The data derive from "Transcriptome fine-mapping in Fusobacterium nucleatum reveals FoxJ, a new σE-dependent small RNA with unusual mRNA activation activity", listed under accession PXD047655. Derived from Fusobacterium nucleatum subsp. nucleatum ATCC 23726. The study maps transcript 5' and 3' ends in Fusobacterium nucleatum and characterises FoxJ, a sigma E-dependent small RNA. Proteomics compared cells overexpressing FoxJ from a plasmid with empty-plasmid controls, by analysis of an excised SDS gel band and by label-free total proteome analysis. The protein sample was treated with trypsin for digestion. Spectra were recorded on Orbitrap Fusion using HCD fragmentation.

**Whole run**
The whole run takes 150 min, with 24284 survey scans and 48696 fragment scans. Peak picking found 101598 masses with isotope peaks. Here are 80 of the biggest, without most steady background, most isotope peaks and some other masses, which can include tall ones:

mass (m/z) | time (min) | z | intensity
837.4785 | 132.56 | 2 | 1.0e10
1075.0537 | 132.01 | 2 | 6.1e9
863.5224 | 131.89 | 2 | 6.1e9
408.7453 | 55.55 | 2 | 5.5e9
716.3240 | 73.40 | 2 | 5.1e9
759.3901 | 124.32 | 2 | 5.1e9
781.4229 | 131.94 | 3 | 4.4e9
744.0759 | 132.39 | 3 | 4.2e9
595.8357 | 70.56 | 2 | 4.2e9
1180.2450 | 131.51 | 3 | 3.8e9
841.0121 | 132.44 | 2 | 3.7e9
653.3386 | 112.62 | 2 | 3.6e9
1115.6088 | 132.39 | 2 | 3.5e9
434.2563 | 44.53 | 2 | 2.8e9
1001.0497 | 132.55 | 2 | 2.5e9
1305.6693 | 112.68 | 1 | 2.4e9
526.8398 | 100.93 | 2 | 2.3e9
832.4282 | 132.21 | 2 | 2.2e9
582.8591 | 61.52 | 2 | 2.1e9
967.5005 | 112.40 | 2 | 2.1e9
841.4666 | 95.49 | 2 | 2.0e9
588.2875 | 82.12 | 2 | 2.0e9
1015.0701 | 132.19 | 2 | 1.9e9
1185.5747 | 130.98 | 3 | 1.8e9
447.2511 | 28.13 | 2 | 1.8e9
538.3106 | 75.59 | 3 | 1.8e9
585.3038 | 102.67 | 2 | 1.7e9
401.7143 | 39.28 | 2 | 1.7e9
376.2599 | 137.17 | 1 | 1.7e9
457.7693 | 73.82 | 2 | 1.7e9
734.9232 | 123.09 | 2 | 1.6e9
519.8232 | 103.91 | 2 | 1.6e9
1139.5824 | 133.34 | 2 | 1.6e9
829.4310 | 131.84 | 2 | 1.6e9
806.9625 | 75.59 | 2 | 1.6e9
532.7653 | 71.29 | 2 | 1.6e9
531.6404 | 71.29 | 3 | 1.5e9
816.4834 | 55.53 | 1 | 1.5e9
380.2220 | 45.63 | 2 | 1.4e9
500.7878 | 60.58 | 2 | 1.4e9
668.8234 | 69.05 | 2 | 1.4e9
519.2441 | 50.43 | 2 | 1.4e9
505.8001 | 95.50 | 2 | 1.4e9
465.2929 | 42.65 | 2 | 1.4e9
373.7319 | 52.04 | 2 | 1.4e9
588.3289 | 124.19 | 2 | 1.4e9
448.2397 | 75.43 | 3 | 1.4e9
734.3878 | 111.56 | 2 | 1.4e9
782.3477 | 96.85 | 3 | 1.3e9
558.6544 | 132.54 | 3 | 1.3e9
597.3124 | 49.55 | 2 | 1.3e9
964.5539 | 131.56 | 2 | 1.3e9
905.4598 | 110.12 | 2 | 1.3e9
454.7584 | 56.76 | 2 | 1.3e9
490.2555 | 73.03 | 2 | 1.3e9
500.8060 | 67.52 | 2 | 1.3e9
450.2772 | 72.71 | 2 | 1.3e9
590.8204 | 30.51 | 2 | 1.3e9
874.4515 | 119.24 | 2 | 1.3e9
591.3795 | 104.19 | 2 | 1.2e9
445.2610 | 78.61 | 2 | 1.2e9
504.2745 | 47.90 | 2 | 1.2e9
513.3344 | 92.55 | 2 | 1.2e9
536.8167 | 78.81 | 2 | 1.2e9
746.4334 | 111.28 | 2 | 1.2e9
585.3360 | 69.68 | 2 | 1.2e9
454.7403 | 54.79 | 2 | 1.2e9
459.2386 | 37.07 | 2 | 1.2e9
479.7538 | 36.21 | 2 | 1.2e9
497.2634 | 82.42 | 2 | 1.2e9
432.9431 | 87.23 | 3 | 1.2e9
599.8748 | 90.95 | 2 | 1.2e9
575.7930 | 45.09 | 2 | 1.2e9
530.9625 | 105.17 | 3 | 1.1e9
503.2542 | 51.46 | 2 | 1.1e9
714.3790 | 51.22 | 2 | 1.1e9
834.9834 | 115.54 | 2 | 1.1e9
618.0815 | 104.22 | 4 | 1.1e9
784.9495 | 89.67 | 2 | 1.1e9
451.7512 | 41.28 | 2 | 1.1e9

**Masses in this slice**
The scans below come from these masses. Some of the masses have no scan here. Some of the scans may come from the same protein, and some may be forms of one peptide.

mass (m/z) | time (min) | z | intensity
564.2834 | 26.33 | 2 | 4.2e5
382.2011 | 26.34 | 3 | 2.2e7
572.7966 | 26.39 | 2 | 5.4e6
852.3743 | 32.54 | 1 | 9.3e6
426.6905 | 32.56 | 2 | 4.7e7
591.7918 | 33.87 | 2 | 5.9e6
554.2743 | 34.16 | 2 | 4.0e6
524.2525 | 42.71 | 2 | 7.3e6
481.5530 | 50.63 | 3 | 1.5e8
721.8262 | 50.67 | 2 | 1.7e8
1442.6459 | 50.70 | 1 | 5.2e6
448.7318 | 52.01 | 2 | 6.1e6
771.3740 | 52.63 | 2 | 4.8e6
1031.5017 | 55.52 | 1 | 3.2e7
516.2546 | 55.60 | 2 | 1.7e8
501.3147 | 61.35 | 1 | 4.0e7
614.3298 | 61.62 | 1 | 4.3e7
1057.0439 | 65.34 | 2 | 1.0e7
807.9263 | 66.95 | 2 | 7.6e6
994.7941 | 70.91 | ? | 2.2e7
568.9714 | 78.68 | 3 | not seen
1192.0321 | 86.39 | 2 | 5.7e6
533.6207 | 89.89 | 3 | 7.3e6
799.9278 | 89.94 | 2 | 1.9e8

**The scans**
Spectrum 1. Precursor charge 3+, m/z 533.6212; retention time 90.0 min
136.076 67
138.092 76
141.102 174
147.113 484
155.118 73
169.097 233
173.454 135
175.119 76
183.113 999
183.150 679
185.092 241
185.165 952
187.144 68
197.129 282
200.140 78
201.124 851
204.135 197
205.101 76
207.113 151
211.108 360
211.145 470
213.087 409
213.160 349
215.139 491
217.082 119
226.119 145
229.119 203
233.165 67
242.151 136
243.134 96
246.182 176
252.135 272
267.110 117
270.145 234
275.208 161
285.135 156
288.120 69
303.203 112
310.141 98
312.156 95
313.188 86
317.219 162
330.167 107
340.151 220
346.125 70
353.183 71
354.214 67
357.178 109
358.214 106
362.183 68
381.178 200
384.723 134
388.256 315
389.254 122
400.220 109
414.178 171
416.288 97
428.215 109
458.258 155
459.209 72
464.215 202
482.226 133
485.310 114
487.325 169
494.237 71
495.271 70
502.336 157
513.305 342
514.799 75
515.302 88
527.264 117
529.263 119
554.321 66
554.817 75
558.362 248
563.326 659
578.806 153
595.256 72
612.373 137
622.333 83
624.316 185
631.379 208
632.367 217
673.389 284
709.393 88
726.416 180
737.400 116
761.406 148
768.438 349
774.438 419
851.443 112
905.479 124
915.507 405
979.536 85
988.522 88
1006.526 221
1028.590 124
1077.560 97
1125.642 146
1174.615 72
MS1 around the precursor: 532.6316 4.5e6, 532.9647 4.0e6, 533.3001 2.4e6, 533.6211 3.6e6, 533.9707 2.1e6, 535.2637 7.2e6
Peak annotations: y1+ +K = 147.113, y2+ +V = 246.182, y3+ +A = 317.219, y4+ +A = 388.256, y5+ +V = 487.325, y6+ +A = 558.362, y7+ +D = 673.389, y8+ +T = 774.438, y9+ +M = 905.479, y10+ +T = 1006.526, y11+ +A = 1077.560, y12+ +P = 1174.615, b2+ +IV = 213.160, y10-H2O+ = 988.522, y12-H2O++ = 578.806, a2+ = 185.165, internal AVA = 242.151, internal PAT-H2O = 252.135, internal PAT = 270.145, internal TDA = 288.120, internal PDP = 310.141, internal VPD = 312.156, internal AVAA = 313.188, internal DAVA = 357.178, internal PDPA = 381.178, internal PDPAT = 482.226
Putative IDs:
* IVPDPATMTDAVAAVK (almost certain)
Likely co-fragmented peptide: EVEIPLFHELNKK [z=3] - b2+ = 229.119, y2+ = 275.208, y3+ = 389.254, y4+ = 502.336, y5+ = 631.379, y6+ = 768.438, y7+ = 915.507, y8+ = 1028.590, y9+ = 1125.642

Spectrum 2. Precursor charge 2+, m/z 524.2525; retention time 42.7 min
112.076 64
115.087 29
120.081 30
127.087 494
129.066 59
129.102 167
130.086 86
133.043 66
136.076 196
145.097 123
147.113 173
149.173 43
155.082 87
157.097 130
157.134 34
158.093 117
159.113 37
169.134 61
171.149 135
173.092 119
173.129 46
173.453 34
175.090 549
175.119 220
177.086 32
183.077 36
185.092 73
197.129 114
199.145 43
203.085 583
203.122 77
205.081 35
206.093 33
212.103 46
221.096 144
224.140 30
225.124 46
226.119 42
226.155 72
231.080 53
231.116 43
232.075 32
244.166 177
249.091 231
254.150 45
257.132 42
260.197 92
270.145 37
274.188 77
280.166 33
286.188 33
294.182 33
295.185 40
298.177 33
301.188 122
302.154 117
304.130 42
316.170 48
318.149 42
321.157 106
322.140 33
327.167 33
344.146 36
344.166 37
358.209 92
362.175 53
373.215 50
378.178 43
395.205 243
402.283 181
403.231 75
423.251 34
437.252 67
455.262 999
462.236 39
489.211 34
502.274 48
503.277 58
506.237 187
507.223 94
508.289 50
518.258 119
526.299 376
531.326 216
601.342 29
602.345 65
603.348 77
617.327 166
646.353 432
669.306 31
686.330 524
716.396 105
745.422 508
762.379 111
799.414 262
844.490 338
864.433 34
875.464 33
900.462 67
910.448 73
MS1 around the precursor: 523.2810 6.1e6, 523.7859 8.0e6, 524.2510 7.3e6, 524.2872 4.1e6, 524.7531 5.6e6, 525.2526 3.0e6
Peak annotations: y1+ +K = 147.113, y2+ +P = 244.166, y3+ +G = 301.188, y4+ +G = 358.209, y5+ +P = 455.262, y6+ +A = 526.299, y7+ +C[+57.0215] = 686.330, y8+ +L = 799.414, y9+ +T = 900.462, b2+ +M[+15.9949]T = 249.091, b3+ +L = 362.175, y1-H2O+ = 129.102, y1-NH3+ = 130.086, y2-H2O+ = 226.155, y7-NH3+ = 669.306, b2-CH4SO+ = 185.092, b2-H2O+ = 231.080, b3-CH4SO+ = 298.177, b3-H2O+ = 344.166, a2+ = 221.096, internal PGG = 212.103, internal APG = 226.119, imm. C(cam) = 133.043
Putative IDs:
* M[+15.9949]TLC[+57.0215]APGGPK (almost certain)
Likely co-fragmented peptide: AMVVDEVRK [z=2] - b2+ = 203.085, b3+ = 302.154, y3+ = 402.283, y4+ = 531.326, y5+ = 646.353, y6+ = 745.422, y7+ = 844.490

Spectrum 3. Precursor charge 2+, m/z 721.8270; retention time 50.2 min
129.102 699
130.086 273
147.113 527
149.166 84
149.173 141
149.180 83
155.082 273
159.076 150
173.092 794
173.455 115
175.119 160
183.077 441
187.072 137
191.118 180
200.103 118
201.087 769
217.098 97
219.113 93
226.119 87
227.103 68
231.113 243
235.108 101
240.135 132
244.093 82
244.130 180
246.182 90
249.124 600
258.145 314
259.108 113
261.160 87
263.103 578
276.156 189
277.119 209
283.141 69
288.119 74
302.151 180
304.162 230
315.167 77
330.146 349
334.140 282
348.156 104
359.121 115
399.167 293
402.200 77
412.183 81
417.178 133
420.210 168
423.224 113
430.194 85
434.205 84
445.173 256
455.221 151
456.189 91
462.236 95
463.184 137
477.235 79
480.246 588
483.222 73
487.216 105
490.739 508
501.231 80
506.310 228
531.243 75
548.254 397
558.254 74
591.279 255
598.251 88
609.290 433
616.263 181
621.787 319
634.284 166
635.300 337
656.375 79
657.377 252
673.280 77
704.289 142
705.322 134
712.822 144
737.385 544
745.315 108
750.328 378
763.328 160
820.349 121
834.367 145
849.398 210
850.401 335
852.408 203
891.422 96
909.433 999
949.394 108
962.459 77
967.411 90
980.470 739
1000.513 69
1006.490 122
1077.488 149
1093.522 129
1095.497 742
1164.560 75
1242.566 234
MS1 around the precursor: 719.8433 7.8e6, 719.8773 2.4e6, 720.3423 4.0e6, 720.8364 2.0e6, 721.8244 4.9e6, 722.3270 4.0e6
Peak annotations: y1+ +K = 147.113, y2+ +E = 276.156, y3+ +F = 423.224, y4+ +G = 480.246, y5+ +E = 609.290, y6+ +K = 737.385, y7+ +D = 852.408, y8+ +G = 909.433, y8++ = 455.221, y9+ +A = 980.470, y9++ = 490.739, y10+ +D = 1095.497, y10++ = 548.254, y11+ +F = 1242.566, y11++ = 621.787, b2+ +EA = 201.087, b3+ +F = 348.156, b4+ +D = 463.184, b8+ = 834.367, y1-H2O+ = 129.102, y1-NH3+ = 130.086, y2-H2O+ = 258.145, y4-H2O+ = 462.236, y5-H2O+ = 591.279, y8-H2O+ = 891.422, y9-H2O+ = 962.459, y10-H2O+ = 1077.488, b2-H2O+ = 183.077, b3-H2O+ = 330.146, b4-H2O+ = 445.173, a2+ = 173.092, parent-H2O++ = 712.822, internal DA-CO = 159.076, internal DA = 187.072, internal AF-CO = 191.118, internal AF = 219.113, internal FD-CO = 235.108, internal DAG = 244.093, internal DK = 244.130, internal FE-CO = 249.124, internal FE-H2O = 259.108, internal FD = 263.103, internal FE = 277.119, internal KEG = 315.167, internal AFD = 334.140, internal DAGD = 359.121, internal GDKE = 430.194
Putative IDs:
* EAFDAGDKEGFEK (almost certain)

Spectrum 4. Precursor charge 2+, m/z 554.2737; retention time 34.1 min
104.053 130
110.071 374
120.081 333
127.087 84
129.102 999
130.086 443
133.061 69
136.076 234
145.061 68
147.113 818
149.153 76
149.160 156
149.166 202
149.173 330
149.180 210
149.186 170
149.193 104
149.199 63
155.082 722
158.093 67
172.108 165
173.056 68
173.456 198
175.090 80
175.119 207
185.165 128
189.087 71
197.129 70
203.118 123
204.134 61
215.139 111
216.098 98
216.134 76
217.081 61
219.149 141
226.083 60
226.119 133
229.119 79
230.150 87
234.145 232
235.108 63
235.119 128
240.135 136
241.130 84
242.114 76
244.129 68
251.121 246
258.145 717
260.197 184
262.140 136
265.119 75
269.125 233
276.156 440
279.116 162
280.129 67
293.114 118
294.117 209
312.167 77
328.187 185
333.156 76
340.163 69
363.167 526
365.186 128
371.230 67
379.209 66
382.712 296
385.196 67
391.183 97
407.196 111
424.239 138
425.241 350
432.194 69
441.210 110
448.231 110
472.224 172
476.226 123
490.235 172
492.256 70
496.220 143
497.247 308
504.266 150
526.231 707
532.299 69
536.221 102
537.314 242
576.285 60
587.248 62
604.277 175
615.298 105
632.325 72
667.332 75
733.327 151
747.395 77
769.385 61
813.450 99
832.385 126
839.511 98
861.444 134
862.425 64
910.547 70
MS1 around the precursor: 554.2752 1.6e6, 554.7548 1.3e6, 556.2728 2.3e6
Peak annotations: y1+ +K = 147.113, y2+ +D = 262.140, y4+ +EI = 504.266, y5+ +Q = 632.325, y6+ +H = 769.385, y6++ = 385.196, b2+ +[-17.0265]-QN = 226.083, b4+ +LH = 476.226, b6+ +QE = 733.327, y1-H2O+ = 129.102, y1-NH3+ = 130.086, y2-H2O+ = 244.129, y5-NH3+ = 615.298, a4+ = 448.231, imm. H = 110.071
Putative IDs:
* [-17.0265]-QNLHQEIDK (almost certain)

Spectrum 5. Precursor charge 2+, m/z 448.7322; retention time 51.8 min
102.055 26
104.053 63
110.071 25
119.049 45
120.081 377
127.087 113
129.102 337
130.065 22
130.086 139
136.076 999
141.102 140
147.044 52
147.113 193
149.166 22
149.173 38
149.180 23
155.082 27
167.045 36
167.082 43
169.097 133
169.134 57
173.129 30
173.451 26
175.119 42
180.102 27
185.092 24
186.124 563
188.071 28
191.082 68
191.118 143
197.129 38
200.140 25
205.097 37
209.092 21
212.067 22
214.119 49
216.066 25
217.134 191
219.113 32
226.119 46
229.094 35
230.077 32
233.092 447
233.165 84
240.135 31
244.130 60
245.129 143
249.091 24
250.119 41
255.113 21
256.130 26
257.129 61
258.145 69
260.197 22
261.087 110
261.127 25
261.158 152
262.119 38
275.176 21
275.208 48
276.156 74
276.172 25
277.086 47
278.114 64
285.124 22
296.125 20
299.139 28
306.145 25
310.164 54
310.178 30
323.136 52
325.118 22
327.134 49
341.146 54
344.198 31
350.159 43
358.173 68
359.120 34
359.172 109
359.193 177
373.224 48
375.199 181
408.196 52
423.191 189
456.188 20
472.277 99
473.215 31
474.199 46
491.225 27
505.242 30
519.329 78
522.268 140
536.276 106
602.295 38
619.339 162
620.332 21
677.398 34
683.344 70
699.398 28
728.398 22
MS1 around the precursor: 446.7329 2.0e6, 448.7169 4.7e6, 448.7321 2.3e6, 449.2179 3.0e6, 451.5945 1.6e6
Peak annotations: y1+ +K = 147.113, y2+ +E = 276.156, y3+ +M[+15.9949] = 423.191, y4+ +I = 536.276, y5+ +F = 683.344, b2+ +NV = 214.119, y1-H2O+ = 129.102, y1-NH3+ = 130.086, y2-H2O+ = 258.145, y3-CH4SO+ = 359.193, y4-CH4SO+ = 472.277, a2+ = 186.124, internal FIM[+15.9949] = 408.196, imm. E = 102.055, imm. M = 104.053, imm. F = 120.081
Putative IDs:
* NVFIM[+15.9949]EK (more likely than not)

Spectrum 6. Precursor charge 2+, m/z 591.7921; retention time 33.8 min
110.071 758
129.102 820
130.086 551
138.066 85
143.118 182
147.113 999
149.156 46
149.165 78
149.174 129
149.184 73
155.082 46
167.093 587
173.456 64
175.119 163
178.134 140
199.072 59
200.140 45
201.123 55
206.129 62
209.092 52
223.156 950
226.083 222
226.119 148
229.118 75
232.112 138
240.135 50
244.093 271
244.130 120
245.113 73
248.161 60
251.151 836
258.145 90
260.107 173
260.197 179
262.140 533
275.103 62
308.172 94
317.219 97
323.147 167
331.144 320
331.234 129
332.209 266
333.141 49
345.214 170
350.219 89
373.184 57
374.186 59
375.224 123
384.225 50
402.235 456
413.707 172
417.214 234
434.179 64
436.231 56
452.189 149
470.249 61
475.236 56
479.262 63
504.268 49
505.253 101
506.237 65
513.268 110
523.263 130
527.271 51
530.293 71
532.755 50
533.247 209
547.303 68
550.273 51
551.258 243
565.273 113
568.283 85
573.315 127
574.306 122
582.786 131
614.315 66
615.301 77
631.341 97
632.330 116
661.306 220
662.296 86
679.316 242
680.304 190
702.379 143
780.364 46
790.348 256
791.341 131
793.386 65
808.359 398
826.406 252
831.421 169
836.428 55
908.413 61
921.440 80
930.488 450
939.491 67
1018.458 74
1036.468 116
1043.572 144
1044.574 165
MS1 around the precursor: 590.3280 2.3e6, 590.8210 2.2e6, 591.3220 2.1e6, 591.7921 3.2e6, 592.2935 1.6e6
Peak annotations: y1+ +K = 147.113, y2+ +D = 262.140, y3+ +I = 375.224, y4+ +E = 504.268, y5+ +Q = 632.330, y6+ +H[+57.0215] = 826.406, y6++ = 413.707, y7+ +L = 939.491, y7++ = 470.249, y8++ +N = 527.271, b2+ +EN = 244.093, b4+ +LH[+57.0215] = 551.258, b5+ +Q = 679.316, b6+ +E = 808.359, b7+ +I = 921.440, b8+ +D = 1036.468, y1-H2O+ = 129.102, y1-NH3+ = 130.086, y2-H2O+ = 244.130, y2-NH3+ = 245.113, y5-H2O+ = 614.315, y5-NH3+ = 615.301, b2-H2O+ = 226.083, b4-H2O+ = 533.247, b5-H2O+ = 661.306, b5-NH3+ = 662.296, b6-H2O+ = 790.348, b8-H2O+ = 1018.458, a4+ = 523.263, a6+ = 780.364, parent-H2O++ = 582.786, internal H[+57.0215]QE-H2O = 434.179, internal LH[+57.0215]Q = 436.231, internal H[+57.0215]QE = 452.189, internal NLH[+57.0215]Q = 550.273, internal LH[+57.0215]QE = 565.273, imm. H = 110.071
Putative IDs:
* ENLH[+57.0215]QEIDK (highly likely)

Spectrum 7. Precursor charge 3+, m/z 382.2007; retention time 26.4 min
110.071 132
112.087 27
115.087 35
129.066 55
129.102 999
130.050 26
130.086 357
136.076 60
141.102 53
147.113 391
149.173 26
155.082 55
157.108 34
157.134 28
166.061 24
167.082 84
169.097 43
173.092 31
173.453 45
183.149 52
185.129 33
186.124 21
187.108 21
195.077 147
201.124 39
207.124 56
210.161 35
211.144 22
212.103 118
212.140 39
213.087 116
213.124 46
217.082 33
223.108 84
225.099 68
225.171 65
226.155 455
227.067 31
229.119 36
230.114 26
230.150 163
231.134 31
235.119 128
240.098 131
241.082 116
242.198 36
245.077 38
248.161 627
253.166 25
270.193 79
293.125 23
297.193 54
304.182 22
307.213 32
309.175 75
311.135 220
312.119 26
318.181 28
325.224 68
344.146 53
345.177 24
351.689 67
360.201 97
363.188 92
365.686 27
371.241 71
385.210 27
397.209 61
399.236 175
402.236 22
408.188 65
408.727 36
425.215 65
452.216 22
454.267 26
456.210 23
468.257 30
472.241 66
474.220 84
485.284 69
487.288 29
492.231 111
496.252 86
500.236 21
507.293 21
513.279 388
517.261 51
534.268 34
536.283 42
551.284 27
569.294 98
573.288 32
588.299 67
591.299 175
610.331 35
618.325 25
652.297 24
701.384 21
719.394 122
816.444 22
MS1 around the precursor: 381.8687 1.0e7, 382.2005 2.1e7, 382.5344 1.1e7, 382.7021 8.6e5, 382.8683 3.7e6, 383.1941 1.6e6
Peak annotations: y1+ +K = 147.113, y2+ +T = 248.161, y3+ +D = 363.188, y4+ +E = 492.231, y5+ +V = 591.299, y6+ +K = 719.394, y6++ = 360.201, y7+ +P = 816.444, y7++ = 408.727, y1-H2O+ = 129.102, y1-NH3+ = 130.086, y2-H2O+ = 230.150, y2-NH3+ = 231.134, y3-H2O+ = 345.177, y3-H2O++ = 173.092, y4-H2O+ = 474.220, y5-H2O+ = 573.288, y6-H2O+ = 701.384, y6-NH3++ = 351.689, b2-H2O+ = 240.098, b2-NH3+ = 241.082, b3-H2O+ = 311.135, b3-NH3+ = 312.119, b4-H2O+ = 408.188, b5-H2O+ = 536.283, b6-H2O++ = 318.181, a2+ = 230.114, internal APK = 297.193, internal PKV = 325.224, internal VED = 344.146, internal PKVE = 454.267, internal KVED = 472.241, internal PKVED = 569.294
Putative IDs:
* QEAPKVEDTK (almost certain)
Likely co-fragmented peptide: RLENPHSYK [z=3] - b2+ = 270.193, y3+ = 397.209, b3+ = 399.236, b4+ = 513.279, y4+ = 534.268, b5+ = 610.331

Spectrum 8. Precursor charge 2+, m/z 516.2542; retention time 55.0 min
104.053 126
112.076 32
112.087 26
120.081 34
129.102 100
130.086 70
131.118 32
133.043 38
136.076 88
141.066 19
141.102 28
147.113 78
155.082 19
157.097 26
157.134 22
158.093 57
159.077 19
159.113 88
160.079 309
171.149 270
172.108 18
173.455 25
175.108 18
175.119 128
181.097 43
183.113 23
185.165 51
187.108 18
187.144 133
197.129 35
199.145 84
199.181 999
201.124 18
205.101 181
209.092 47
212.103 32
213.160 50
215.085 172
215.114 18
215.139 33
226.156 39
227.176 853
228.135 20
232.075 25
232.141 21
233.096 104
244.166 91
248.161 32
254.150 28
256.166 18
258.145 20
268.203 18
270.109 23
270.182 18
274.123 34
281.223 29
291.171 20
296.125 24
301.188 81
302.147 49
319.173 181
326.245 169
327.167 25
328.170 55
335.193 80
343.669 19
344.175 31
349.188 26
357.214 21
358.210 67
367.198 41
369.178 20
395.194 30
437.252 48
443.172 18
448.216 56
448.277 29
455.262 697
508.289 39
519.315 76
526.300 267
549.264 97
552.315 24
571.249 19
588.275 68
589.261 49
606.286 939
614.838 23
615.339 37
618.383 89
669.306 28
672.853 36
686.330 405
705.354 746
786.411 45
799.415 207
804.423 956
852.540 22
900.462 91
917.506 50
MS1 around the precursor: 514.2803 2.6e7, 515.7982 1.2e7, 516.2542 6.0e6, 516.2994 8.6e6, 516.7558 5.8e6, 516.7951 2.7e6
Compared with scan 2, the neutral mass is about 16.00 Da lighter. The peaks in common include scan 2's y2+, y3+, y4+, y5+, y6+, y7+, y8+ and y9+. Shifted by that mass: that scan's b2+ to 233.096.
Peak annotations: y1+ +K = 147.113, y2+ +P = 244.166, y3+ +G = 301.188, y4+ +G = 358.210, y5+ +P = 455.262, y5++ = 228.135, y6+ +A = 526.300, y7+ +C[+57.0215] = 686.330, y7++ = 343.669, y8+ +L = 799.415, y9+ +T = 900.462, b2+ +MT = 233.096, y1-H2O+ = 129.102, y1-NH3+ = 130.086, y2-H2O+ = 226.156, y7-NH3+ = 669.306, b2-H2O+ = 215.085, b3-H2O+ = 328.170, a2+ = 205.101, internal PGG = 212.103, imm. M = 104.053, imm. C(cam) = 133.043
Putative IDs:
* MTLC[+57.0215]APGGPK (almost certain)

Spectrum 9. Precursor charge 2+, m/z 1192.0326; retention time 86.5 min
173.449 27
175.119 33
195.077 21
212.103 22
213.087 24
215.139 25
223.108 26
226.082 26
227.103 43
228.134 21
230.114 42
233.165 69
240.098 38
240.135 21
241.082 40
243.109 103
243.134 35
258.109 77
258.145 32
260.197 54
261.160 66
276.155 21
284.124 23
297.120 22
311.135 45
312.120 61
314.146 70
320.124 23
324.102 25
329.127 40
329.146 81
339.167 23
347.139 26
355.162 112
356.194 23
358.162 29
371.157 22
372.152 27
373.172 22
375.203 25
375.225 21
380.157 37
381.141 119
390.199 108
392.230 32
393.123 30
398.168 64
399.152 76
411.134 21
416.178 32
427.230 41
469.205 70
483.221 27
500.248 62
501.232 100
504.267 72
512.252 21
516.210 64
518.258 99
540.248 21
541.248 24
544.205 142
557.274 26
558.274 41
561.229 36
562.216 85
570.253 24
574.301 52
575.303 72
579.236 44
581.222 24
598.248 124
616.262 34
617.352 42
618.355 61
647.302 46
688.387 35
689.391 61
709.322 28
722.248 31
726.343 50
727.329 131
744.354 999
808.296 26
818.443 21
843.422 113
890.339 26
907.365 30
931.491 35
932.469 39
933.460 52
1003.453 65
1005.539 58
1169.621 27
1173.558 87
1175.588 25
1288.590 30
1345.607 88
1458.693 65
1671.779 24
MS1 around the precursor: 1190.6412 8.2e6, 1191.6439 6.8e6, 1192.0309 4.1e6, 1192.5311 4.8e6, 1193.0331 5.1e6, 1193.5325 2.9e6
Peak annotations: y2+ +EK = 276.155, y3+ +N = 390.199, y4+ +Q = 518.258, y5+ +E = 647.302, y6+ +P = 744.354, y7+ +V = 843.422, y8+ +C[+57.0215] = 1003.453, y10+ +GL = 1173.558, y11+ +D = 1288.590, y12+ +G = 1345.607, y13+ +L = 1458.693, b2+ +QE = 258.109, b3+ +A = 329.146, b4+ +S = 416.178, y2-H2O+ = 258.145, y3-NH3+ = 373.172, y4-H2O+ = 500.248, y4-NH3+ = 501.232, y6-H2O+ = 726.343, y6-NH3+ = 727.329, b2-H2O+ = 240.098, b2-NH3+ = 241.082, b3-H2O+ = 311.135, b3-NH3+ = 312.120, b4-H2O+ = 398.168, b4-NH3+ = 399.152, b5-H2O+ = 561.229, b5-NH3+ = 562.216, b6-NH3+ = 722.248, b7-H2O+ = 808.296, b8-H2O+ = 907.365, a2+ = 230.114, internal PE = 227.103, internal QN = 243.109, internal YC[+57.0215] = 324.102, internal C[+57.0215]SV-H2O = 329.127, internal C[+57.0215]SV = 347.139, internal PEQ = 355.162, internal EQN = 372.152, internal SYC[+57.0215]-H2O = 393.123, internal SYC[+57.0215] = 411.134, internal PEQN = 469.205, internal PEQNE = 598.248
Putative IDs:
* QEASYC[+57.0215]SVLGDGLC[+57.0215]VPEQNEK (almost certain)

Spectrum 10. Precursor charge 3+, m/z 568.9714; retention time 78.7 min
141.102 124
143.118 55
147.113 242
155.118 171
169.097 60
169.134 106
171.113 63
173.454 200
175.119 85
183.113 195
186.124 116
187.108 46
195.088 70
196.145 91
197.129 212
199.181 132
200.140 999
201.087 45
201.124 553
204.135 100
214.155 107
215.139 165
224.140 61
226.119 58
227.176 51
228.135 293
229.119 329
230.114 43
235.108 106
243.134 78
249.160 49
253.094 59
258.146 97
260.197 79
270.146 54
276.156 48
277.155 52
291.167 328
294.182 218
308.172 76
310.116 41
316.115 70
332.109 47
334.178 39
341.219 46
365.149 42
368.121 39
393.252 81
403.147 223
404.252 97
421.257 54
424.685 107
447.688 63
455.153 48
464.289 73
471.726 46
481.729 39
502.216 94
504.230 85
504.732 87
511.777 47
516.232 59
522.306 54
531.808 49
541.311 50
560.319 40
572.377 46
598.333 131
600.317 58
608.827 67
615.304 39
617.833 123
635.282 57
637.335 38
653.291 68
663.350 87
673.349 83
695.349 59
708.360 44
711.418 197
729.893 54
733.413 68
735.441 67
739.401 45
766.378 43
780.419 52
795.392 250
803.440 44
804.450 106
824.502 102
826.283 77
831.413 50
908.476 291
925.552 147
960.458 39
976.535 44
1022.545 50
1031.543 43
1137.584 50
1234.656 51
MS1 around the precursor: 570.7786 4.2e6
Peak annotations: y1+ +K = 147.113, y2+ +G = 204.135, y3+ +S = 291.167, y4+ +I = 404.252, y5+ +H = 541.311, y6+ +G = 598.333, y7+ +L = 711.418, y8+ +I = 824.502, y9+ +T = 925.552, y10++ +H = 531.808, y11++ +G = 560.319, y12+ +N[+0.9840] = 1234.656, y12++ = 617.833, b2+ +VE = 229.119, y2-H2O+ = 186.124, y2-NH3+ = 187.108, y12-H2O++ = 608.827, y13-H2O++ = 673.349, y14-H2O++ = 729.893, a2+ = 201.124, internal ISG = 258.146, internal LGH = 308.172, internal N[+0.9840]GH = 310.116, internal ILGH = 421.257
Putative IDs:
* VELEN[+0.9840]GHTILGHISGK (highly likely)

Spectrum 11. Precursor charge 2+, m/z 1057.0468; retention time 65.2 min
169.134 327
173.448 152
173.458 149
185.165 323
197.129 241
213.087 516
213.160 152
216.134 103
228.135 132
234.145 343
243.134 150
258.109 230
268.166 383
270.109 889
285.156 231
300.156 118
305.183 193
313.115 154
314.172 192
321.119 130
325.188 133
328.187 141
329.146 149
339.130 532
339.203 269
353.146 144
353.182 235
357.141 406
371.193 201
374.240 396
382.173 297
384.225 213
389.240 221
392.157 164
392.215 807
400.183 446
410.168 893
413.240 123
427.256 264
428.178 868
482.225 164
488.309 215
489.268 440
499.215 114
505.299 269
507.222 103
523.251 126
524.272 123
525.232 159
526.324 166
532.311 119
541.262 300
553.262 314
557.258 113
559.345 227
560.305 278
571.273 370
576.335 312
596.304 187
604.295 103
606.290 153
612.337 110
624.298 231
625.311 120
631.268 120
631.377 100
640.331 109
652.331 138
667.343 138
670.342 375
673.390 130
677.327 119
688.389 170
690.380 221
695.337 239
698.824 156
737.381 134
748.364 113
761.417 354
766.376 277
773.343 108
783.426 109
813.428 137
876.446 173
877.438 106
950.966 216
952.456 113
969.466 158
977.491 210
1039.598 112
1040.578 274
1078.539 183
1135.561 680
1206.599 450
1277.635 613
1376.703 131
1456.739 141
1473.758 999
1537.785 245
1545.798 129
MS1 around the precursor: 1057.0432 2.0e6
Peak annotations: y2+ +SK = 234.145, y3+ +A = 305.183, y4+ +S = 392.215, y5+ +I = 505.299, y6+ +A = 576.335, y7+ +N = 690.380, y8+ +A = 761.417, y9+ +N[+0.9840] = 876.446, y10+ +T = 977.491, y11+ +T = 1078.539, y12+ +G = 1135.561, y13+ +A = 1206.599, y14+ +A = 1277.635, y15+ +V = 1376.703, y16+ +P = 1473.758, y21++ = 950.966, b2+ +IV = 213.160, b7+ = 640.331, b8+ +P = 737.381, y2-H2O+ = 216.134, y16-NH3+ = 1456.739, a2+ = 185.165, a7+ = 612.337, internal APV = 268.166, internal PDG = 270.109, internal APVA = 339.203, internal PDGS = 357.141, internal PDGSA = 428.178, internal PDGSAP = 525.232
Putative IDs:
* IVPDGSAPVAAGTTN[+0.9840]ANAISASK (almost certain)

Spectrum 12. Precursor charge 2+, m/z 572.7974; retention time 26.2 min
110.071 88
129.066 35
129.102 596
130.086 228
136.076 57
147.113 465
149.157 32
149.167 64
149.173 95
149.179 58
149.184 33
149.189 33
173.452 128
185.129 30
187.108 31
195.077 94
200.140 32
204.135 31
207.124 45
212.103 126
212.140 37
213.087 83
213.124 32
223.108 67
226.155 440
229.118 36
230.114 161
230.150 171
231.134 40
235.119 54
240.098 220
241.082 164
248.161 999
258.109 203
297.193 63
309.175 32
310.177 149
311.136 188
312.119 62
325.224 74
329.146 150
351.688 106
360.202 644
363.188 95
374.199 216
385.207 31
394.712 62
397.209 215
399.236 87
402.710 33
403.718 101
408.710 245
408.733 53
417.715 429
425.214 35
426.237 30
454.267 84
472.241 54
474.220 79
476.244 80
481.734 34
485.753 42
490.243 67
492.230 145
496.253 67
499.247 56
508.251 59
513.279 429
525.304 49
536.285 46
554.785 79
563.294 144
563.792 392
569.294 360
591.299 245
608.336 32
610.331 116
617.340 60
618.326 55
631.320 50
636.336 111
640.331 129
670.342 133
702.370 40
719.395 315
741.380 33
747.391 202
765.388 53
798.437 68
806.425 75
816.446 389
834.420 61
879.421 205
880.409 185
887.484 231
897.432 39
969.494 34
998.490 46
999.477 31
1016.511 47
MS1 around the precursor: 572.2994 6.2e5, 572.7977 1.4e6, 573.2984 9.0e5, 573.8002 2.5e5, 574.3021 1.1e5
The same neutral mass as scan 7, at another charge and at about the same time. Recurring here: scan 7's y1+, y2+, y3+, y4+, y5+, y6+, y6++ and y7+.
Peak annotations: y1+ +K = 147.113, y2+ +T = 248.161, y3+ +D = 363.188, y4+ +E = 492.230, y5+ +V = 591.299, y6+ +K = 719.395, y6++ = 360.202, y7+ +P = 816.446, y8+ +A = 887.484, b2+ +QE = 258.109, b3+ +A = 329.146, b8+ = 897.432, y1-H2O+ = 129.102, y1-NH3+ = 130.086, y2-H2O+ = 230.150, y2-NH3+ = 231.134, y4-H2O+ = 474.220, y6-NH3+ = 702.370, y6-NH3++ = 351.688, y7-H2O+ = 798.437, b2-H2O+ = 240.098, b2-NH3+ = 241.082, b3-H2O+ = 311.136, b3-NH3+ = 312.119, b5-H2O+ = 536.285, b6-NH3+ = 636.336, b8-H2O+ = 879.421, b8-NH3+ = 880.409, a2+ = 230.114, parent-H2O++ = 563.792, internal PK = 226.155, internal VE = 229.118, internal APK = 297.193, internal PKV = 325.224, internal EAPK = 426.237, internal PKVE = 454.267, internal KVED = 472.241, internal PKVED = 569.294, internal PKVEDT = 670.342
Putative IDs:
* QEAPKVEDTK (almost certain)
Likely co-fragmented peptide: RLENPHSYK [z=2] - y2+ = 310.177, y3+ = 397.209, b3+ = 399.236, b4+ = 513.279, b5+ = 610.331, y5+ = 631.320, b6+ = 747.391, b7+ = 834.420

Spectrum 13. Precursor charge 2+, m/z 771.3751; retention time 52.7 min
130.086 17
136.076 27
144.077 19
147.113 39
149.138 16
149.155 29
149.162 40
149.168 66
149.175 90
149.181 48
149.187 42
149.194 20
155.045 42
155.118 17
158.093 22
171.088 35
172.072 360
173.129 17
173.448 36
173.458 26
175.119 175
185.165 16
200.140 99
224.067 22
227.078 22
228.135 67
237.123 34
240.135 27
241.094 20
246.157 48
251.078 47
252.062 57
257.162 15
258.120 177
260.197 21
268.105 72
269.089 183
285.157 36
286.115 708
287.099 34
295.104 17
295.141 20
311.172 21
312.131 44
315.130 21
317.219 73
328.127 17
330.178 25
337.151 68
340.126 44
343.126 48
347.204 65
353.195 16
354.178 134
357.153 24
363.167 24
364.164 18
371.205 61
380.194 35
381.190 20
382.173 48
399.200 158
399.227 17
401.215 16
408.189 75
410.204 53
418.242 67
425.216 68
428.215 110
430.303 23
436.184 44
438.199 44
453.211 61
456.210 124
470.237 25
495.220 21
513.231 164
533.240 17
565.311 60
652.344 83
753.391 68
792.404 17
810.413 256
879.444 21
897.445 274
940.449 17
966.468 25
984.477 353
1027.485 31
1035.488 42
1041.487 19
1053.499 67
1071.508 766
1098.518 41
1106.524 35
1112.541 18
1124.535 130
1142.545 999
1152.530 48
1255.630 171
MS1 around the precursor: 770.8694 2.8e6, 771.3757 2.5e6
Peak annotations: no assignments
Putative IDs: no confident match
Several fragments fit a peptide of similar m/z: NGNIASSSGTSFATAR [z=2] - b2+ = 172.072, y1+ = 175.119, y2+ = 246.157, b3+ = 286.115, y3+ = 347.204, b4+ = 399.200, y4+ = 418.242, b5+ = 470.237, y5+ = 565.311, y6+ = 652.344, y7+ = 753.391, y8+ = 810.413, y9+ = 897.445, y10+ = 984.477, y11+ = 1071.508, y12+ = 1142.545, y13+ = 1255.630

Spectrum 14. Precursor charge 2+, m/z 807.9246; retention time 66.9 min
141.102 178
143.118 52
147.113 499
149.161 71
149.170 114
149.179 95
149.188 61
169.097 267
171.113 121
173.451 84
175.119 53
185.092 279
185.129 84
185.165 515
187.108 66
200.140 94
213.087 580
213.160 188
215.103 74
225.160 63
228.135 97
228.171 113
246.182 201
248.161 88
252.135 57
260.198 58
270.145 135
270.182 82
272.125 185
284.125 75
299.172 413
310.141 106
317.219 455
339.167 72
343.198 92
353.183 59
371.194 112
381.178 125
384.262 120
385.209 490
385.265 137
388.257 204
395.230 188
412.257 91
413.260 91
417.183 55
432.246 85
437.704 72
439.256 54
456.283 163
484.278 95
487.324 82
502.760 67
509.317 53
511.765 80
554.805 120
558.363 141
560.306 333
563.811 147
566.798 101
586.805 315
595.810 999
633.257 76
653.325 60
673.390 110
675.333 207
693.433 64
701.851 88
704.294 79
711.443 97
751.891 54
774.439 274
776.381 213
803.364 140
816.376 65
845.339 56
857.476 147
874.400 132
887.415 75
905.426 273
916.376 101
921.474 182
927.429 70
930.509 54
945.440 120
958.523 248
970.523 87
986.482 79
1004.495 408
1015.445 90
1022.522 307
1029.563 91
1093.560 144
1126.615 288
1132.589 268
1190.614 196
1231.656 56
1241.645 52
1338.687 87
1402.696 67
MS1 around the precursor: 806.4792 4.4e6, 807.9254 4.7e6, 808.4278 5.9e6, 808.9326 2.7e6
Relative to scan 1, the neutral mass is about 15.99 Da heavier. The peaks in common include that scan's y1+, y2+, y3+, y4+, y5+, y6+, y7+ and y8+. Shifted by that mass: scan 1's y9+ to 921.474, y10+ to 1022.522, y11+ to 1093.560, y12+ to 1190.614.
Peak annotations: y1+ +K = 147.113, y2+ +V = 246.182, y3+ +A = 317.219, y4+ +A = 388.257, y5+ +V = 487.324, y6+ +A = 558.363, y7+ +D = 673.390, y8+ +T = 774.439, y9+ +M[+15.9949] = 921.474, y10+ +T = 1022.522, y10++ = 511.765, y11+ +A = 1093.560, y12+ +P = 1190.614, y12++ = 595.810, y13++ +D = 653.325, y14+ +P = 1402.696, y14++ = 701.851, b2+ +IV = 213.160, y2-H2O+ = 228.171, y9-CH4SO+ = 857.476, y10-CH4SO+ = 958.523, y10-H2O++ = 502.760, y11-CH4SO+ = 1029.563, y12-CH4SO+ = 1126.615, y12-CH4SO++ = 563.811, y12-H2O++ = 586.805, y13-CH4SO+ = 1241.645, y14-CH4SO+ = 1338.687, a2+ = 185.165, internal PAT-H2O = 252.135, internal PAT = 270.145, internal DPA = 284.125, internal PDP = 310.141, internal PDPA = 381.178, internal PATM[+15.9949] = 417.183, internal PATM[+15.9949]TD = 633.257
Putative IDs:
* IVPDPATM[+15.9949]TDAVAAVK (almost certain)

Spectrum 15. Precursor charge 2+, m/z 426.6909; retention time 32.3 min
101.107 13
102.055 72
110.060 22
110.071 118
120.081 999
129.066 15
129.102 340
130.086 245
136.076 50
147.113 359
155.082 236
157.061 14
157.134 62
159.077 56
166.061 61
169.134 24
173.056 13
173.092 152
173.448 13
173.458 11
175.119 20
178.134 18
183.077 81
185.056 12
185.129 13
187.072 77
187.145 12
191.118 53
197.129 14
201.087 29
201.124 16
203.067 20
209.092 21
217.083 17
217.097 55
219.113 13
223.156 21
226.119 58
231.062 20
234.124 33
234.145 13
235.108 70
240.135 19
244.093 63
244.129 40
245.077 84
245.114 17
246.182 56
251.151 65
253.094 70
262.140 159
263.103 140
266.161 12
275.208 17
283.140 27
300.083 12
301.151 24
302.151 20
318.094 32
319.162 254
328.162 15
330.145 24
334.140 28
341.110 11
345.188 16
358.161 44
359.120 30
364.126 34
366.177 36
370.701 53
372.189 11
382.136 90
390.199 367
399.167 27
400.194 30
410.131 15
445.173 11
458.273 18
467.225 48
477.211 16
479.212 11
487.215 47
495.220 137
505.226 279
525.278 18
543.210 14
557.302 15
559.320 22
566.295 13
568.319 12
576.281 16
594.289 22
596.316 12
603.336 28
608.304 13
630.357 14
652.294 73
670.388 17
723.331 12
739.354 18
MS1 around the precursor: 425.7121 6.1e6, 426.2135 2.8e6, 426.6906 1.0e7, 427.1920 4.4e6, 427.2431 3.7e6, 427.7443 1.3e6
Compared with scan 3, the neutral mass is about 590.27 Da lighter. The peaks in common include that scan's b2+ and y1+. Shifted by that mass: that scan's y7+ to 262.140 (y2+ here), y8+ to 319.162 (y3+ here), y9+ to 390.199 (y4+ here), y10+ to 505.226 (y5+ here), y11+ to 652.294 (y6+ here).
Peak annotations: y1+ +K = 147.113, y2+ +D = 262.140, y3+ +G = 319.162, y4+ +A = 390.199, y5+ +D = 505.226, y6+ +F = 652.294, y7+ +A = 723.331, b2+ +EA = 201.087, y1-H2O+ = 129.102, y1-NH3+ = 130.086, y2-H2O+ = 244.129, y2-NH3+ = 245.114, y3-H2O+ = 301.151, y4-H2O+ = 372.189, y5-H2O+ = 487.215, b2-H2O+ = 183.077, b3-H2O+ = 330.145, b4-H2O+ = 445.173, a1+ = 102.055, a2+ = 173.092, internal AG = 129.066, internal DA-CO = 159.077, internal GD = 173.056, internal DA = 187.072, internal AF-CO = 191.118, internal AF = 219.113, internal FD-CO = 235.108, internal DAG = 244.093, internal FD = 263.103, internal AFD = 334.140, internal DAGD = 359.120, imm. K = 101.107, imm. F = 120.081
Putative IDs:
* EAFDAGDK (almost certain)
Likely co-fragmented peptide: IHDEIVK [z=2] - y2+ = 246.182, b2+ = 251.151, b3+ = 366.177, b4+ = 495.220, y5+ = 603.336, b5+ = 608.304

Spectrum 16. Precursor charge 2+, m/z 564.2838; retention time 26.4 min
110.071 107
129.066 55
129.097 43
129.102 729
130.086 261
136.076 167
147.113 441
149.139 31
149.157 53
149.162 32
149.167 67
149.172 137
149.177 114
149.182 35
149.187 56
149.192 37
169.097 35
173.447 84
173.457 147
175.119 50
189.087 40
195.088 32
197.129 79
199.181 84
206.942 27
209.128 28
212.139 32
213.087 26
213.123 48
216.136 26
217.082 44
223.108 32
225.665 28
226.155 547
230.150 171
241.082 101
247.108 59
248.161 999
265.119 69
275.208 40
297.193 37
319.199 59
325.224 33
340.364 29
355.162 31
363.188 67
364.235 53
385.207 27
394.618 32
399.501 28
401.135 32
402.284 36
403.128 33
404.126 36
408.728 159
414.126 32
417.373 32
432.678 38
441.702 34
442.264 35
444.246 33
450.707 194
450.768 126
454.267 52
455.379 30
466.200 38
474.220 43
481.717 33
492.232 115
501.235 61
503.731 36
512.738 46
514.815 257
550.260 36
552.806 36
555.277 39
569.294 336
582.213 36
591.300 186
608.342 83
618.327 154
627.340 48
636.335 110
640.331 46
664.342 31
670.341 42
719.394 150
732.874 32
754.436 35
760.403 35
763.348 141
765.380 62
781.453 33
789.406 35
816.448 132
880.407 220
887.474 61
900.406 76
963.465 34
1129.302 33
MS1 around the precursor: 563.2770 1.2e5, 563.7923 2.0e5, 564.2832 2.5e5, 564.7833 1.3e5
Compared with scan 12, the neutral mass is about 17.03 Da lighter. Recurring here: that scan's y1+, y2+, y3+, y4+, y5+, y6+ and y7+. Shifted by that mass: scan 12's b2+ to 241.082, b8+ to 880.407.
Peak annotations: y1+ +K = 147.113, y2+ +T = 248.161, y3+ +D = 363.188, y4+ +E = 492.232, y5+ +V = 591.300, y6+ +K = 719.394, y7+ +P = 816.448, y7++ = 408.728, y8++ +A = 444.246, b2+ +[-17.0265]-QE = 241.082, b6+ = 636.335, b7+ +E = 765.380, b8+ +D = 880.407, y1-H2O+ = 129.102, y1-NH3+ = 130.086, y2-H2O+ = 230.150, y4-H2O+ = 474.220, b6-H2O+ = 618.327, a2+ = 213.087, a6+ = 608.342, parent-H2O++ = 555.277, internal APK = 297.193, internal PKV = 325.224, internal PKVE = 454.267, internal PKVED = 569.294, internal PKVEDT = 670.341
Putative IDs:
* [-17.0265]-QEAPKVEDTK (almost certain)

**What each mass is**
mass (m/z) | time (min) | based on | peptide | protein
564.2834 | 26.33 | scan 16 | [-17.0265]-QEAPKVEDTK | rnfB
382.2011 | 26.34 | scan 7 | QEAPKVEDTK | rnfB
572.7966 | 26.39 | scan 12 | QEAPKVEDTK | rnfB
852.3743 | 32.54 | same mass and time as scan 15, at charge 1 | EAFDAGDK | rnfB
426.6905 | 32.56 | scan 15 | EAFDAGDK | rnfB
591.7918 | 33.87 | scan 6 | ENLH[+57.0215]QEIDK | rnfB
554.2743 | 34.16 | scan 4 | [-17.0265]-QNLHQEIDK | a variant or close relative of rnfB
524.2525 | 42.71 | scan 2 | M[+15.9949]TLC[+57.0215]APGGPK | rnfB
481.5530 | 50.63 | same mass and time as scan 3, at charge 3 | EAFDAGDKEGFEK | rnfB
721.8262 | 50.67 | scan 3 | EAFDAGDKEGFEK | rnfB
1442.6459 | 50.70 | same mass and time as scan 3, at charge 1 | EAFDAGDKEGFEK | rnfB
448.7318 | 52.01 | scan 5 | NVFIM[+15.9949]EK (uncertain) | htpG, if the peptide is right
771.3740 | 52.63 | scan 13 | unassigned | -
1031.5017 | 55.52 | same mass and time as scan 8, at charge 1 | MTLC[+57.0215]APGGPK | rnfB
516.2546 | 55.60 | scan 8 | MTLC[+57.0215]APGGPK | rnfB
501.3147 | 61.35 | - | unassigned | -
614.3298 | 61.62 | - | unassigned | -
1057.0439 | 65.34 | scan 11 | IVPDGSAPVAAGTTN[+0.9840]ANAISASK | rnfB
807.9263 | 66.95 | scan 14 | IVPDPATM[+15.9949]TDAVAAVK | rnfB
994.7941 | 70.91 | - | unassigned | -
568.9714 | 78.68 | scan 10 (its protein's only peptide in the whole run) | VELEN[+0.9840]GHTILGHISGK | infA (rests on one peptide)
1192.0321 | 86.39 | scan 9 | QEASYC[+57.0215]SVLGDGLC[+57.0215]VPEQNEK | rnfB
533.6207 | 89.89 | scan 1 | IVPDPATMTDAVAAVK | rnfB
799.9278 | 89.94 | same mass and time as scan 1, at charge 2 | IVPDPATMTDAVAAVK | rnfB

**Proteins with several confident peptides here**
- Scans 1, 2, 3, 4, 6, 7, 8, 9, 11, 12, 14, 15 and 16: 9 peptides of Ion-translocating oxidoreductase complex subunit B (rnfB, D5RF75) or of its close relatives.